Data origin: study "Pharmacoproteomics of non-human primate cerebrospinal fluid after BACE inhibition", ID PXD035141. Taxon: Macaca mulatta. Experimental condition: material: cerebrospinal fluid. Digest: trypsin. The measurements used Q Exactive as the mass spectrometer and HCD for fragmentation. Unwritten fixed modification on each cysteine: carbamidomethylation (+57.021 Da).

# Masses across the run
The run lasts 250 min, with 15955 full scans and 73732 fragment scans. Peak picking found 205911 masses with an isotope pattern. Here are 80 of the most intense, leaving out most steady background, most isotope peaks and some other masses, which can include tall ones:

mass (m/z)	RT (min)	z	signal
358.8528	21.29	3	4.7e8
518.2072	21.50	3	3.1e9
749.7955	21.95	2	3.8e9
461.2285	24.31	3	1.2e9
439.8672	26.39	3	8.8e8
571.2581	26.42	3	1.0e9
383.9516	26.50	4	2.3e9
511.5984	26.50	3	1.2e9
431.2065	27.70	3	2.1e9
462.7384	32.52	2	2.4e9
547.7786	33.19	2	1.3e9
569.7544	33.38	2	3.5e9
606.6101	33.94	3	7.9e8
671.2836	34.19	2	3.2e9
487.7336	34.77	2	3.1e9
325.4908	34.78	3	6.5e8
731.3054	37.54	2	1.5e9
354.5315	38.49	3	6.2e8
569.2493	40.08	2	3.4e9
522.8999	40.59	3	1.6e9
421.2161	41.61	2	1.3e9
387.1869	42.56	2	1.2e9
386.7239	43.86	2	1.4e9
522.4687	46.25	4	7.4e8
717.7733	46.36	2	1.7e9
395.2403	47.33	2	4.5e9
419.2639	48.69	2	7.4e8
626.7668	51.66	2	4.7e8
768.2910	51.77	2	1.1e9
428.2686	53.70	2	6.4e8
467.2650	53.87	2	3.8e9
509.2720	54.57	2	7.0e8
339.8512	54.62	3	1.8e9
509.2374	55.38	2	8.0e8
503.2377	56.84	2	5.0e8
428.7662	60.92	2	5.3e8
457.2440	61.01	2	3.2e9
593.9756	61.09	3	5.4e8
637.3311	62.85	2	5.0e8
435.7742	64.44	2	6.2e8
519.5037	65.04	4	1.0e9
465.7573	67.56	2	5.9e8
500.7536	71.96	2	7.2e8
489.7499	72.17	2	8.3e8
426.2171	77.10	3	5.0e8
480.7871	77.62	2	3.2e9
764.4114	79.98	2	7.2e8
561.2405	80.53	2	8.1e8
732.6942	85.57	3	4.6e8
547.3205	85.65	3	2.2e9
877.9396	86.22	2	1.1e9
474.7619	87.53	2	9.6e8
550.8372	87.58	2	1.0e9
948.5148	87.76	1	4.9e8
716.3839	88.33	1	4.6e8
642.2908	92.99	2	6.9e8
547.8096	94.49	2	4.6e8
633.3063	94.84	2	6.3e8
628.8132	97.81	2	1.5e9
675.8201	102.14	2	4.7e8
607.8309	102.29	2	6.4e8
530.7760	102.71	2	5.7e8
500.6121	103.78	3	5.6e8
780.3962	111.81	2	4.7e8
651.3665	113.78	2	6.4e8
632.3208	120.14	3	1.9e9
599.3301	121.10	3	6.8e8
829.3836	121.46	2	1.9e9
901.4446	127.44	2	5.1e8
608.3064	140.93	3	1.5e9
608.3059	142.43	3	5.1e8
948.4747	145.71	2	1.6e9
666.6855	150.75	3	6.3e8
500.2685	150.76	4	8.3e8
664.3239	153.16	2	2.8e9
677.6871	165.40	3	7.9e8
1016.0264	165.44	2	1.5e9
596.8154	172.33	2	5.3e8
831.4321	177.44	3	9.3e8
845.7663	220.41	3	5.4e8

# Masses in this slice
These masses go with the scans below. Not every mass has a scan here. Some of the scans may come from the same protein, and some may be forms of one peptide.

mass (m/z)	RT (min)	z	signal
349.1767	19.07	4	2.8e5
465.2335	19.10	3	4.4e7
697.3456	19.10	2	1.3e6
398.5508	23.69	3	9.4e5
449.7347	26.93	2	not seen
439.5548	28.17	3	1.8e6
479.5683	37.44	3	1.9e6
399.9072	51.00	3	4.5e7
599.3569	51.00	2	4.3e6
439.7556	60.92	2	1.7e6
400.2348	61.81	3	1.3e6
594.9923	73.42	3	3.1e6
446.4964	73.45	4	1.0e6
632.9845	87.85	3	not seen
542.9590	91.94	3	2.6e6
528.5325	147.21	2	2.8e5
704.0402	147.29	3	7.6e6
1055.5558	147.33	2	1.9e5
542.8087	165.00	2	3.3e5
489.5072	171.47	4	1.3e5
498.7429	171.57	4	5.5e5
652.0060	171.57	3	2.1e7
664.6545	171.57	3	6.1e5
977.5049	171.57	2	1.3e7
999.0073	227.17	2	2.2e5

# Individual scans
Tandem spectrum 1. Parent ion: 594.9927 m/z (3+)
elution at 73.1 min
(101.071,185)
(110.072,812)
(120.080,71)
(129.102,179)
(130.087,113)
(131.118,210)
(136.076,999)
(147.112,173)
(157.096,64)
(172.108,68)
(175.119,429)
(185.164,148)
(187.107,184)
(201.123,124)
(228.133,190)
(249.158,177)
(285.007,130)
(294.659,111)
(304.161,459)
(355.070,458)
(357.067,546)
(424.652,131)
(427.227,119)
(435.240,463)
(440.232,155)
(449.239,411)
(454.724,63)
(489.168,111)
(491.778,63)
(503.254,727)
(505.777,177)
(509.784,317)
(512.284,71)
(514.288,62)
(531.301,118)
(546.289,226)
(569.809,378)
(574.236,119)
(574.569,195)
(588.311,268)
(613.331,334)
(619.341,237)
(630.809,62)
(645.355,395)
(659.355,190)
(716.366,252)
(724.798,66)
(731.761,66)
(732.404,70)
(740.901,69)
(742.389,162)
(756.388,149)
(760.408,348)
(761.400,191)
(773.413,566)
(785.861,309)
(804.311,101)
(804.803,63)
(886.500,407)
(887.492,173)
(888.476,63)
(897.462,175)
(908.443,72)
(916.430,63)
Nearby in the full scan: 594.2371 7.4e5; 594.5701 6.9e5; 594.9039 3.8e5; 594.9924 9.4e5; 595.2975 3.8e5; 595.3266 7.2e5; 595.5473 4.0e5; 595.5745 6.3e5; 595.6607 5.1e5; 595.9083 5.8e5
Sequence: RFQVQTHLQVIEER, 99%
Assigned peaks: imm(Q) = 101.071, imm(H) = 110.072, imm(F) = 120.080, y1 = 175.119, int. QV = 228.133, y2 = 304.161, y7-NH3²⁺ = 435.240, b7-H2O²⁺ = 440.232, b7²⁺ = 449.239, b8²⁺ = 505.777, y8²⁺ = 512.284, b4 = 531.301, y4 = 546.289, b9²⁺ = 569.809, b10²⁺ = 619.341, y5 = 645.355, b5 = 659.355, b6-H2O = 742.389, y6-NH3 = 756.388, b6 = 760.408, y6 = 773.413, y7 = 886.500, b7 = 897.462

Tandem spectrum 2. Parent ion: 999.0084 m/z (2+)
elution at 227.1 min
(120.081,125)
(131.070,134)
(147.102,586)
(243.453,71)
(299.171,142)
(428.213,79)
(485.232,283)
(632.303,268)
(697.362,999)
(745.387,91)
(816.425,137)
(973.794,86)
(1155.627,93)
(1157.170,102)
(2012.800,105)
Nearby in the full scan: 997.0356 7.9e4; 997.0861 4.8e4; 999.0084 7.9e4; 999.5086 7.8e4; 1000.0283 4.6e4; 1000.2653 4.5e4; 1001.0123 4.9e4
Sequence: (carb)-AALEGFLAALQGDPPQAER, 40% or anything else, 60%
Assigned peaks: imm(F) = 120.081, b3 = 299.171, b4 = 428.213, b5 = 485.232, b6 = 632.303, y6 = 697.362, b7 = 745.387, b8 = 816.425

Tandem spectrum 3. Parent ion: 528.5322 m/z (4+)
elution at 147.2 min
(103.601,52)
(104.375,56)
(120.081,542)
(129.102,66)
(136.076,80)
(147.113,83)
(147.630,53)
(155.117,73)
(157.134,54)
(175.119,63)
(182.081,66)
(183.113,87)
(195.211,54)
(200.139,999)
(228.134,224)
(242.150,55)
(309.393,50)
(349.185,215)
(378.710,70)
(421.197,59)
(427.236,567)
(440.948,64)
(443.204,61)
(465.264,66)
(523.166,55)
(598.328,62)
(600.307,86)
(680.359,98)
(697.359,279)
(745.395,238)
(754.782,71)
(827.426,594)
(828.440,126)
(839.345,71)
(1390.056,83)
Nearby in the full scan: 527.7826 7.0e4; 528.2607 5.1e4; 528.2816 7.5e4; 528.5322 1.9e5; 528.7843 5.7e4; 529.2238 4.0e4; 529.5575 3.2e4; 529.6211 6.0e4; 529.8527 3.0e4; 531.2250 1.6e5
Sequence: RAALEGFLAALQGDPPQAER picked at isotope +1, 90%
Assigned peaks: imm(F) = 120.081, y1 = 175.119, y6²⁺ = 349.185, b9²⁺ = 465.264, b6 = 598.328, y5 = 600.307, y6 = 697.359, b7 = 745.395

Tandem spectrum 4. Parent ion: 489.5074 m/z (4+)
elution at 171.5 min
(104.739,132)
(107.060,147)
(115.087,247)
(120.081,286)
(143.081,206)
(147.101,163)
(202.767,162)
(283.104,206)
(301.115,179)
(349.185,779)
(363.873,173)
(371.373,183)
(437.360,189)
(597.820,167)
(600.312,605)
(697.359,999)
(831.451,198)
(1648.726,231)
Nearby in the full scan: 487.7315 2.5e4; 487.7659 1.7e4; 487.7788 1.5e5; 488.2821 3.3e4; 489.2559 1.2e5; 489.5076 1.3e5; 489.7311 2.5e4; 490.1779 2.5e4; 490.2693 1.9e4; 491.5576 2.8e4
Sequence: AALEGFLAALQGDPPQAER picked at isotope +1, 60% or anything else, 40%
Assigned peaks: a2 = 115.087, imm(F) = 120.081, b2 = 143.081, int. QGD = 301.115, y6²⁺ = 349.185, y5 = 600.312, y6 = 697.359

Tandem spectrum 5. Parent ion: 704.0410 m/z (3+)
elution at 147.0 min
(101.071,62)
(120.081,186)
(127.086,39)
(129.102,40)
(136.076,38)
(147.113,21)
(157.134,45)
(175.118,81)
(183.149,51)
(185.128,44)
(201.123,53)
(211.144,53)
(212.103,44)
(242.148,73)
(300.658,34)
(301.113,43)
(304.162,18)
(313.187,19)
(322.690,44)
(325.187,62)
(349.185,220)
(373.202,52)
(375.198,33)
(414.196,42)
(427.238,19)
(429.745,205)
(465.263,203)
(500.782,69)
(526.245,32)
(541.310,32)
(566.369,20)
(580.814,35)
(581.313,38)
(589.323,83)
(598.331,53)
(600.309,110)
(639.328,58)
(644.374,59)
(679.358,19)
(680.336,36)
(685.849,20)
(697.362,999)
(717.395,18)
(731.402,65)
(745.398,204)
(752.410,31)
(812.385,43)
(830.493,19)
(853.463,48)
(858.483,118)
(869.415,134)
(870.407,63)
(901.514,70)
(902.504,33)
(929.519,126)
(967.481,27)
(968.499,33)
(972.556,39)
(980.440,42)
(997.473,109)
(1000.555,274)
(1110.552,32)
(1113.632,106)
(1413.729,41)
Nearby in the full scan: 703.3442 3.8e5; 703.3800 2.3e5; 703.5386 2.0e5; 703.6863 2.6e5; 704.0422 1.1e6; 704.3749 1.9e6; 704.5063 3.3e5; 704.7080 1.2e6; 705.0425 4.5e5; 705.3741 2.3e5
Sequence: RAALEGFLAALQGDPPQAER, 99%
Assigned peaks: imm(Q) = 101.071, imm(F) = 120.081, int. AL-CO = 157.134, y1 = 175.118, int. AL = 185.128, int. LQ = 242.148, y5²⁺ = 300.658, int. QGD = 301.113, y2 = 304.162, int. ALQ = 313.187, y6²⁺ = 349.185, b7²⁺ = 373.202, y3 = 375.198, int. LQGD = 414.196, b8²⁺ = 429.745, b9²⁺ = 465.263, b10²⁺ = 500.782, b5 = 541.310, b6 = 598.331, y5 = 600.309, y6-H2O = 679.358, y6-NH3 = 680.336, y6 = 697.362, b7 = 745.398, y7 = 812.385, a8 = 830.493, b8 = 858.483, y8 = 869.415, b9 = 929.519, b19²⁺ = 968.499, a10 = 972.556, y9-NH3 = 980.440, y9 = 997.473, b10 = 1000.555, y10 = 1110.552, b11 = 1113.632

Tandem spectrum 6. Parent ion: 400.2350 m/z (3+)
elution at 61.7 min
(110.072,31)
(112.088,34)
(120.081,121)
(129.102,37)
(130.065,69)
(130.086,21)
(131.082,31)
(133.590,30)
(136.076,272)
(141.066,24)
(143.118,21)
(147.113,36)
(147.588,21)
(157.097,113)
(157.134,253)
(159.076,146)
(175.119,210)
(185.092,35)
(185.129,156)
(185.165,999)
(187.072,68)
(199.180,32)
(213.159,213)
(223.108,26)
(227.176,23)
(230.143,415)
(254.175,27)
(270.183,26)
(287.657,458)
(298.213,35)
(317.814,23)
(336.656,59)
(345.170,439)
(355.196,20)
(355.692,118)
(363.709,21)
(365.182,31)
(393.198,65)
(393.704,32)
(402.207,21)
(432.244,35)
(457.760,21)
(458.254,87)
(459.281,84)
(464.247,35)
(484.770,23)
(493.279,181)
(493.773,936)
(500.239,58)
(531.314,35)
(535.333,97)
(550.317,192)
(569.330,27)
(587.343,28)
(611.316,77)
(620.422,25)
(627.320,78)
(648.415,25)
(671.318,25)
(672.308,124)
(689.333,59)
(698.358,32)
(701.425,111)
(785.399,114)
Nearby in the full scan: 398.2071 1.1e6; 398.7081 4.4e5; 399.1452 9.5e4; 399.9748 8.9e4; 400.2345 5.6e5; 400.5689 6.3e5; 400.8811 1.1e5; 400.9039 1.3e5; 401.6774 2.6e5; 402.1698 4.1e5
Sequence: VIALIN(deam)DQRR, 99%
Assigned peaks: imm(R-NH3) = 112.088, int. IA-CO = 157.134, y1 = 175.119, int. IA = 185.129, a2 = 185.165, int. LI-CO = 199.180, b2 = 213.159, int. LI = 227.176, y3²⁺ = 230.143, y4²⁺ = 287.657, int. IAL = 298.213, y5-NH3²⁺ = 336.656, y5²⁺ = 345.170, y6-NH3²⁺ = 393.198, y7²⁺ = 458.254, y3 = 459.281, y8-H2O²⁺ = 484.770, y8²⁺ = 493.773, y9²⁺ = 550.317, y5-H2O = 671.318, y5-NH3 = 672.308, y5 = 689.333

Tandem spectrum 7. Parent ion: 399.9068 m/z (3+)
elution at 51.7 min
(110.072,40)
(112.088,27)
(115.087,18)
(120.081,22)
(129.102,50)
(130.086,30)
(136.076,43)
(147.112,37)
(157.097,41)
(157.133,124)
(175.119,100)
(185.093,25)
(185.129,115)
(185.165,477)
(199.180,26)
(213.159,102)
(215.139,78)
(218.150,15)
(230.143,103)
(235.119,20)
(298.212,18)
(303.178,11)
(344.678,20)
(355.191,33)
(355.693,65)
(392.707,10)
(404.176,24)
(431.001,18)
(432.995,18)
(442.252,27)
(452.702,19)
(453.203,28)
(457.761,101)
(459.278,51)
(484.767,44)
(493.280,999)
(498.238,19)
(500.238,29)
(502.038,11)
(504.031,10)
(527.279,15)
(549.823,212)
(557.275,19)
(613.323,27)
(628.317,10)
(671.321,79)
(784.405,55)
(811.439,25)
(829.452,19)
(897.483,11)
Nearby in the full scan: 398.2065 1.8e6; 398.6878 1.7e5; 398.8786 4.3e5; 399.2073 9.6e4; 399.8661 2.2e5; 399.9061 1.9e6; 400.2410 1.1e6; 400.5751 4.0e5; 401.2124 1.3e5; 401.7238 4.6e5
Compared with scan 6, the neutral mass is about 0.98 Da lighter. Recurring here: scan 6's b2, y1, y3 and y3²⁺. Moved by the same mass, divided by the ion's charge: that scan's y5²⁺ to 344.678, y7²⁺ to 457.761, y8²⁺ to 493.280, y9²⁺ to 549.823.
Sequence: VIALINDQRR, 99%
Assigned peaks: imm(R-NH3) = 112.088, int. IA-CO = 157.133, y1 = 175.119, int. IA = 185.129, a2 = 185.165, b2 = 213.159, y3²⁺ = 230.143, int. IAL = 298.212, y5²⁺ = 344.678, y6-NH3²⁺ = 392.707, y3-NH3 = 442.252, y7²⁺ = 457.761, y3 = 459.278, y8-NH3²⁺ = 484.767, y8²⁺ = 493.280, y9²⁺ = 549.823, y4-NH3 = 557.275, y5-NH3 = 671.321, y6-NH3 = 784.405, y7-NH3 = 897.483

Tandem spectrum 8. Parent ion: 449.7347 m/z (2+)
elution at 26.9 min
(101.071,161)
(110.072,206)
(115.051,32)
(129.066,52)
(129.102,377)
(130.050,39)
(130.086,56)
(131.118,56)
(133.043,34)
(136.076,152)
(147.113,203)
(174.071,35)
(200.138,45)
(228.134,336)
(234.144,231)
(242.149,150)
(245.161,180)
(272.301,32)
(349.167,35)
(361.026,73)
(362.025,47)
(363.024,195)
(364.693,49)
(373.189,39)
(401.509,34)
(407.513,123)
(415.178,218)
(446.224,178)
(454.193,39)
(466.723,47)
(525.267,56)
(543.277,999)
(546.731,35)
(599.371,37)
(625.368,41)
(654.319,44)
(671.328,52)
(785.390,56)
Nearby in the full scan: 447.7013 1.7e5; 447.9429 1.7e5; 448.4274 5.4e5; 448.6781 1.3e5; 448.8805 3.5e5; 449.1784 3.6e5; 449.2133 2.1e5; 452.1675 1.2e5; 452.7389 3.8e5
Sequence: GGLQPPDSK, 99%
Assigned peaks: imm(Q) = 101.071, b2 = 115.051, y1-H2O = 129.102, y1-NH3 = 130.086, y1 = 147.113, a3 = 200.138, b3 = 228.134, y2 = 234.144, int. LQ = 242.149, y4 = 446.224, y5-H2O = 525.267, y5 = 543.277, y6 = 671.328

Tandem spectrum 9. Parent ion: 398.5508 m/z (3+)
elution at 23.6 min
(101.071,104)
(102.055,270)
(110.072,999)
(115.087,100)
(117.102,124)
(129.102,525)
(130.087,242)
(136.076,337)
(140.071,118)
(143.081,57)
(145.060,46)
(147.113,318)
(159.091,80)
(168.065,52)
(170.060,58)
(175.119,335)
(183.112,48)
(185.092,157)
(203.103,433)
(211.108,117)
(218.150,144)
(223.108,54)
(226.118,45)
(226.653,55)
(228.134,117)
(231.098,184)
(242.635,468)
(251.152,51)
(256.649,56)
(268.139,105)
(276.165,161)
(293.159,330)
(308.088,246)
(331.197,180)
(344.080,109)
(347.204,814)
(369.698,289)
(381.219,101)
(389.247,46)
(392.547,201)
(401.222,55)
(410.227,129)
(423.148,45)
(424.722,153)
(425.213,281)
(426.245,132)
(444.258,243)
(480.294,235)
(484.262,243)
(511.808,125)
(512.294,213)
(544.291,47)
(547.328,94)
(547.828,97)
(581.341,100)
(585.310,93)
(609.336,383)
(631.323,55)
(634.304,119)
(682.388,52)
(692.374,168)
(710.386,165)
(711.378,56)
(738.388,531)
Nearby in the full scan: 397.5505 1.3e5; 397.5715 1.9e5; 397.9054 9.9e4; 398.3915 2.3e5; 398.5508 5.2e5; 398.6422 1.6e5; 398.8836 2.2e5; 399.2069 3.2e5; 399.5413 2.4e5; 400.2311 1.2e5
Sequence: (pyro)-QRLVETHATR, 99%
Assigned peaks: imm(Q) = 101.071, imm(E) = 102.055, imm(H) = 110.072, y1 = 175.119, y4²⁺ = 242.635, b2 = 268.139, y2 = 276.165, y5²⁺ = 293.159, y3 = 347.204, p-H2O³⁺ = 392.547, b4 = 480.294, y4 = 484.262, a5 = 581.341, y5 = 585.310, b5 = 609.336, a6 = 682.388, b6-H2O = 692.374, b6 = 710.386

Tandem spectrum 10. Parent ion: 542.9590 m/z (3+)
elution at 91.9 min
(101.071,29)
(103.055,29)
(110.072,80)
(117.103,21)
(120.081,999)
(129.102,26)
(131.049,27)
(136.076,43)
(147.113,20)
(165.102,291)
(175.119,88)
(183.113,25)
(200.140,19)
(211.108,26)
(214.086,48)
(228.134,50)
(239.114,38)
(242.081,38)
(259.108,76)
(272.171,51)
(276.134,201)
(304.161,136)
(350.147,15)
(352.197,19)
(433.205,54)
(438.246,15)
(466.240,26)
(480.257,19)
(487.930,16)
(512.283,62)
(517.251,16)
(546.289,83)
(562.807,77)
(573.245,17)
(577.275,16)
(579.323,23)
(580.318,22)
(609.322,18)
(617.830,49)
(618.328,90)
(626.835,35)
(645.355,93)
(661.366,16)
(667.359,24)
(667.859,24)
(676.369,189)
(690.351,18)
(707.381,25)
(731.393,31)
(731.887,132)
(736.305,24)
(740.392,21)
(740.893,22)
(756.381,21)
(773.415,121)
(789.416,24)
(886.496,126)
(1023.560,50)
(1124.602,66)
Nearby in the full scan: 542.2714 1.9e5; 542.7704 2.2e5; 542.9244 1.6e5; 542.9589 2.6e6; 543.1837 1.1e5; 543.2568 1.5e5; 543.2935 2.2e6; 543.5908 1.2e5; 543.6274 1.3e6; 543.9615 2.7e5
Against scan 1, the neutral mass is about 156.10 Da lighter. Recurring here: that scan's y1, y2, y4, y5, y6, y7 and y8²⁺.
Sequence: FQVQTHLQVIEER, 99%
Assigned peaks: imm(Q) = 101.071, imm(H) = 110.072, imm(F) = 120.081, y1 = 175.119, int. QV-CO = 200.140, int. QV = 228.134, int. TH = 239.114, b2-NH3 = 259.108, b2 = 276.134, y2 = 304.161, int. THL = 352.197, y3 = 433.205, int. VQTH = 466.240, int. QTHL = 480.257, y8²⁺ = 512.283, y4 = 546.289, y9²⁺ = 562.807, y10-H2O²⁺ = 617.830, y10-NH3²⁺ = 618.328, y10²⁺ = 626.835, y5 = 645.355, y11-H2O²⁺ = 667.359, y11-NH3²⁺ = 667.859, y11²⁺ = 676.369, y12-H2O²⁺ = 731.393, y12-NH3²⁺ = 731.887, y12²⁺ = 740.392, y12²⁺ M+1 = 740.893, y6 = 773.415, y7 = 886.496, y8 = 1023.560, y9 = 1124.602

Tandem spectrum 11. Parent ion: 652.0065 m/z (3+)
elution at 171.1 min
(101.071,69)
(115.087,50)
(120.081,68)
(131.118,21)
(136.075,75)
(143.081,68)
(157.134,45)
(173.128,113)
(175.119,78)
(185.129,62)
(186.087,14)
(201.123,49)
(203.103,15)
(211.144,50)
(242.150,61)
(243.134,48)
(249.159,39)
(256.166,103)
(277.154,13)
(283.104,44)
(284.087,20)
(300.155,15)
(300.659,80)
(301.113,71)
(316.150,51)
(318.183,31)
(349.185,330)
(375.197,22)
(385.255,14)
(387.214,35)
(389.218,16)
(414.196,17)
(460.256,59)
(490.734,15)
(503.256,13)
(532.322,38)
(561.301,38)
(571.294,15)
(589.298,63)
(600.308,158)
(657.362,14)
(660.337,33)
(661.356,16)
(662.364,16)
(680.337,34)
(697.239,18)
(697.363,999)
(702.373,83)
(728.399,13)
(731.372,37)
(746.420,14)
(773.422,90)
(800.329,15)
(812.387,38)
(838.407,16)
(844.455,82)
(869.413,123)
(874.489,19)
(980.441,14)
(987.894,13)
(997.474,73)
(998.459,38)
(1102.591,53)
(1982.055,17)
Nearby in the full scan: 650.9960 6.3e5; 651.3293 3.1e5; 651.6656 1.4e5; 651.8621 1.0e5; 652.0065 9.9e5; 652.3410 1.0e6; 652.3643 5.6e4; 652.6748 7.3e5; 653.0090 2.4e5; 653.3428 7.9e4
Compared with scan 5, this peptide measures about 156.10 Da lighter. Recurring here: scan 5's y3, y5, y5²⁺, y6, y6²⁺, y7, y8 and y9. Moved by the same mass: that scan's b7 to 589.298 (b6 here), b8 to 702.373 (b7 here), b9 to 773.422 (b8 here), b10 to 844.455 (b9 here).
Sequence: AALEGFLAALQGDPPQAER, 99%
Assigned peaks: imm(Q) = 101.071, a2 = 115.087, imm(F) = 120.081, b2 = 143.081, int. AL-CO = 157.134, y1 = 175.119, int. AL = 185.129, int. QG = 186.087, int. LQ = 242.150, int. LE = 243.134, b3 = 256.166, int. LEG = 300.155, y5²⁺ = 300.659, int. QGD = 301.113, int. GFL = 318.183, y6²⁺ = 349.185, y3 = 375.197, int. GFLA = 389.218, int. LQGD = 414.196, y9-NH3²⁺ = 490.734, y4 = 503.256, a6 = 561.301, b6-H2O = 571.294, b6 = 589.298, y5 = 600.308, y6-NH3 = 680.337, y6 = 697.363, b7 = 702.373, b8 = 773.422, y7 = 812.387, b9 = 844.455, y8 = 869.413, y9-NH3 = 980.441, y9 = 997.474

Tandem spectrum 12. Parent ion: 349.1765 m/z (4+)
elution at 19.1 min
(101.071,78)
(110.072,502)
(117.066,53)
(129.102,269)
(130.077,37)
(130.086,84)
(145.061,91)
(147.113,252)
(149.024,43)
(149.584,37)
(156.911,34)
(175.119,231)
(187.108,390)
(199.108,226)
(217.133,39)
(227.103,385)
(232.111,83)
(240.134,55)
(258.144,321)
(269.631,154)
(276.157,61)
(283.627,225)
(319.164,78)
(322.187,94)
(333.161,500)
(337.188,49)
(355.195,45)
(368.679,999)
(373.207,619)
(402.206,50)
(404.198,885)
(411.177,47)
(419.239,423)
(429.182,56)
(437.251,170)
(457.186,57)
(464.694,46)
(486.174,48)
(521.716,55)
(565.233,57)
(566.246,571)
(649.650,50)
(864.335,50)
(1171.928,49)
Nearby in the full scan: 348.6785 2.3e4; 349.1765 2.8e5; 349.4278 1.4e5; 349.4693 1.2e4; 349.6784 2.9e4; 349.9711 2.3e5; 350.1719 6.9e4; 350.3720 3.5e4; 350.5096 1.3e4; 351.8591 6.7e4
Sequence: HYQHVAAVDPEK, 99%
Assigned peaks: imm(Q) = 101.071, imm(H) = 110.072, y1-H2O = 129.102, y1-NH3 = 130.086, y1 = 147.113, y3²⁺ = 187.108, int. PE-CO = 199.108, int. PE = 227.103, y2-H2O = 258.144, y2 = 276.157, b4²⁺ = 283.627, b5²⁺ = 333.161, y3-H2O = 355.195, b6²⁺ = 368.679, y3 = 373.207, b7²⁺ = 404.198, b3-H2O = 411.177, b4 = 566.246

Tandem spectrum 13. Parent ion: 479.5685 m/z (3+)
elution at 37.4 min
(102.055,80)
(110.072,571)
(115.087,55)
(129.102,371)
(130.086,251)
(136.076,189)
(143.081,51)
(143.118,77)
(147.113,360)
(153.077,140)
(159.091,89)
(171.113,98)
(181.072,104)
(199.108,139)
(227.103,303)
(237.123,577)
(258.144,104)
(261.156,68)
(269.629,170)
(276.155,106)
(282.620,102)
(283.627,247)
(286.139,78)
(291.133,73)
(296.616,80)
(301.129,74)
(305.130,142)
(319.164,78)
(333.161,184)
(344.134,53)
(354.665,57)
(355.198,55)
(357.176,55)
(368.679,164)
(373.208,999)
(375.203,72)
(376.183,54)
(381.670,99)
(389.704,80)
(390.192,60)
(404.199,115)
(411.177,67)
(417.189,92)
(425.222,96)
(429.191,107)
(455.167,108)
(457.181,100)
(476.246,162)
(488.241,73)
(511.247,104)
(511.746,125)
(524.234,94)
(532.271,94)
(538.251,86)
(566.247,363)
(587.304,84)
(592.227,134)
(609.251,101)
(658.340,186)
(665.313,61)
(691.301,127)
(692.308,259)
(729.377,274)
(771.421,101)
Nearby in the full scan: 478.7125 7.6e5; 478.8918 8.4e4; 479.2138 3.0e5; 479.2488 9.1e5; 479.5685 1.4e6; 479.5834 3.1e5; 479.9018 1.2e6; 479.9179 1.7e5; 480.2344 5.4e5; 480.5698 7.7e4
Relative to scan 12, the neutral mass is about 43.01 Da heavier. Recurring here: scan 12's y1, y2 and y3. Moved by the same mass, divided by the ion's charge: scan 12's b4 to 609.251, b4²⁺ to 305.130, b5²⁺ to 354.665.
Sequence: (carb)-HYQHVAAVDPEK, 55% or anything else, 45%
Assigned peaks: imm(E) = 102.055, imm(H) = 110.072, int. AA-CO = 115.087, y1-H2O = 129.102, y1-NH3 = 130.086, imm(Y) = 136.076, int. AA = 143.081, int. VA-CO = 143.118, y1 = 147.113, a1 = 153.077, int. VA = 171.113, b1 = 181.072, int. PE-CO = 199.108, int. PE = 227.103, y2-H2O = 258.144, y2 = 276.155, int. AVD = 286.139, b4-NH3²⁺ = 296.616, b4²⁺ = 305.130, b2 = 344.134, b5²⁺ = 354.665, y3-H2O = 355.198, int. AAVD = 357.176, y3 = 373.208, b6-NH3²⁺ = 381.670, b7-NH3²⁺ = 417.189, int. YQH = 429.191, b3-NH3 = 455.167, b9-NH3²⁺ = 524.234, y5 = 587.304, b4-NH3 = 592.227, b4 = 609.251, y6 = 658.340, b5-NH3 = 691.301, y7 = 729.377

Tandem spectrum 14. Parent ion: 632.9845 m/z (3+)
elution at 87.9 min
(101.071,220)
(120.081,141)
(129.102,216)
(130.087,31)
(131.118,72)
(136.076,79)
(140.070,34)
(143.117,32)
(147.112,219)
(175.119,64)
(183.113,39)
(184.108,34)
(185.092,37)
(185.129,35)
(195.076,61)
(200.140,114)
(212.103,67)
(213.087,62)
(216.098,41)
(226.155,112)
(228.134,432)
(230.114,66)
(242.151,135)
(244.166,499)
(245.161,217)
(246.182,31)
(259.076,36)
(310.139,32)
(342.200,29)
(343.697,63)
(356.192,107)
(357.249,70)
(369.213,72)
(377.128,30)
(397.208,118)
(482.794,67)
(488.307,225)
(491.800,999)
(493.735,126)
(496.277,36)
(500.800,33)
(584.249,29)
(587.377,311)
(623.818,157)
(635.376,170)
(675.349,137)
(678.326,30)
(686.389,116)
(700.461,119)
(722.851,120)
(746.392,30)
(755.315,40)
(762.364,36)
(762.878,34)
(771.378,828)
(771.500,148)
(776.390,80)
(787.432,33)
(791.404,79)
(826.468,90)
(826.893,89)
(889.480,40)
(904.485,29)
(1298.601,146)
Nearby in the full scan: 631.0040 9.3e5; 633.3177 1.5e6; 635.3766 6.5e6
Sequence: GGLQPPDSKDDTPMTLPK, 90%
Assigned peaks: imm(Q) = 101.071, y1-H2O = 129.102, y1-NH3 = 130.087, y1 = 147.112, a3 = 200.140, y2-H2O = 226.155, b3 = 228.134, y2 = 244.166, int. PPD = 310.139, y6²⁺ = 343.697, b4 = 356.192, y3 = 357.249, y6 = 686.389, y13²⁺ = 722.851, y14²⁺ = 771.378, y7 = 787.432, y15-NH3²⁺ = 826.893

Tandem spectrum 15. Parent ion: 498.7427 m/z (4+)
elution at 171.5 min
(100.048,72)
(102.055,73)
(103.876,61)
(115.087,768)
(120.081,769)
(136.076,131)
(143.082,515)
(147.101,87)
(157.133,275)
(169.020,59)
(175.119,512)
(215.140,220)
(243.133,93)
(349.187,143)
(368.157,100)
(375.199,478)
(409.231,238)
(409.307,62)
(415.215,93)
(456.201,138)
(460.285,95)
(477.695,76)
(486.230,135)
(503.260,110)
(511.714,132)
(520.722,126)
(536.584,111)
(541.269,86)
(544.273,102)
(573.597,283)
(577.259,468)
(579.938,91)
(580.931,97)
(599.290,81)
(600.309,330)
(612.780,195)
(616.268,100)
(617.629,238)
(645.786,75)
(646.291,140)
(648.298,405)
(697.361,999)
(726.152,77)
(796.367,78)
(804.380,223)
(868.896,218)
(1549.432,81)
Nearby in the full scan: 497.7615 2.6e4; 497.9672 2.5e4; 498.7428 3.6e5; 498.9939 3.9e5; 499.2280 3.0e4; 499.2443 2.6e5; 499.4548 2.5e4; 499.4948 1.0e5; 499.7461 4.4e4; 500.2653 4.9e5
Relative to scan 11, the neutral mass is about 37.94 Da heavier. Recurring here: that scan's b2, y1, y3, y4, y5, y6 and y6²⁺.
Sequence: AALEGFLAALQGDPPQAER with a calcium ion in place of two protons (+37.947 Da); the site is not settled, 90%
Assigned peaks: imm(E) = 102.055, a2 = 115.087, imm(F) = 120.081, b2 = 143.082, y1 = 175.119, int. LE-CO = 215.140, int. LE = 243.133, y6²⁺ = 349.187, y3 = 375.199, y4-NH3 = 486.230, y4 = 503.260, y5 = 600.309, y12²⁺ = 645.786, y6 = 697.361, y15²⁺ = 804.380, y16²⁺ = 868.896

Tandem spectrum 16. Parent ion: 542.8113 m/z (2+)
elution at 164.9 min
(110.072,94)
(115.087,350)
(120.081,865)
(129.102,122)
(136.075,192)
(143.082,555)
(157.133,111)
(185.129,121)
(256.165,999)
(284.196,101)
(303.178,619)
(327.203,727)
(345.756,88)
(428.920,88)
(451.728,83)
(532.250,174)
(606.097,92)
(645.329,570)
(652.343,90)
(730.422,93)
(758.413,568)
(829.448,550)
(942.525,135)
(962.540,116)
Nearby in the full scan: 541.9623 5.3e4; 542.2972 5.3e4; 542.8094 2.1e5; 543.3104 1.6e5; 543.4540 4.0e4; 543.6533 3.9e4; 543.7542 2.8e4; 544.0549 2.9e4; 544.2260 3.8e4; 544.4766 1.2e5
Sequence: (carb)-VIALINDQR, 90%
Assigned peaks: a1 = 115.087, b1 = 143.082, int. IA-CO = 157.133, int. IA = 185.129, b2 = 256.165, y2 = 303.178, b3 = 327.203, y4 = 532.250, y5 = 645.329, y6 = 758.413, y7 = 829.448, y8 = 942.525

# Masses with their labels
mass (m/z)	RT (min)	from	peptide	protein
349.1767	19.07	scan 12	HYQHVAAVDPEK	APLP1
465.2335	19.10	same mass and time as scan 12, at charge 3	HYQHVAAVDPEK	APLP1
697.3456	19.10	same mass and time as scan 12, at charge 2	HYQHVAAVDPEK	APLP1
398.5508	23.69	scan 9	(pyro)-QRLVETHATR	APLP1
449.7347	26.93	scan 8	GGLQPPDSK	APLP1
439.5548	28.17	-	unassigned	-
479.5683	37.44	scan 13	(carb)-HYQHVAAVDPEK (uncertain)	APLP1, if the peptide is right
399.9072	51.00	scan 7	VIALINDQRR	APLP1
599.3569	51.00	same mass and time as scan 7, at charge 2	VIALINDQRR	APLP1
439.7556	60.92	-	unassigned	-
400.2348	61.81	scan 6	VIALIN(deam)DQRR	APLP1
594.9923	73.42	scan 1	RFQVQTHLQVIEER	APLP1
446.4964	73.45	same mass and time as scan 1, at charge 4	RFQVQTHLQVIEER	APLP1
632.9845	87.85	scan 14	GGLQPPDSKDDTPMTLPK	APLP1
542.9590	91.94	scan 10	FQVQTHLQVIEER	APLP1
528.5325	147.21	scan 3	RAALEGFLAALQGDPPQAER picked at isotope +1	APLP1
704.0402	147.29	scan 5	RAALEGFLAALQGDPPQAER	APLP1
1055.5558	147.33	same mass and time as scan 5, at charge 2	RAALEGFLAALQGDPPQAER	APLP1
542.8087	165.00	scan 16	(carb)-VIALINDQR	APLP1
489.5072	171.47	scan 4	AALEGFLAALQGDPPQAER picked at isotope +1 (uncertain)	APLP1, if the peptide is right
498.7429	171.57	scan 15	AALEGFLAALQGDPPQAER + a calcium ion in place of two protons (+37.947 Da) (site open)	APLP1
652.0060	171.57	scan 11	AALEGFLAALQGDPPQAER	APLP1
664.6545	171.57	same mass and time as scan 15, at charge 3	AALEGFLAALQGDPPQAER + a calcium ion in place of two protons (+37.947 Da) (site open)	APLP1
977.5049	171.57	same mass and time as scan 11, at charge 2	AALEGFLAALQGDPPQAER	APLP1
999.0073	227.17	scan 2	(carb)-AALEGFLAALQGDPPQAER (only a guess)	APLP1, if the peptide is right

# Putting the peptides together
- Scans 1, 3, 5, 6, 7, 8, 9, 10, 11, 12, 14, 15 and 16: 10 peptides of Amyloid beta precursor like protein 1 (APLP1, I2CTB2). These scans cover residues 372-410, 432-443, 448-461 and 510-527 of its 652 residues. Scans 2, 4 and 13 may belong here too.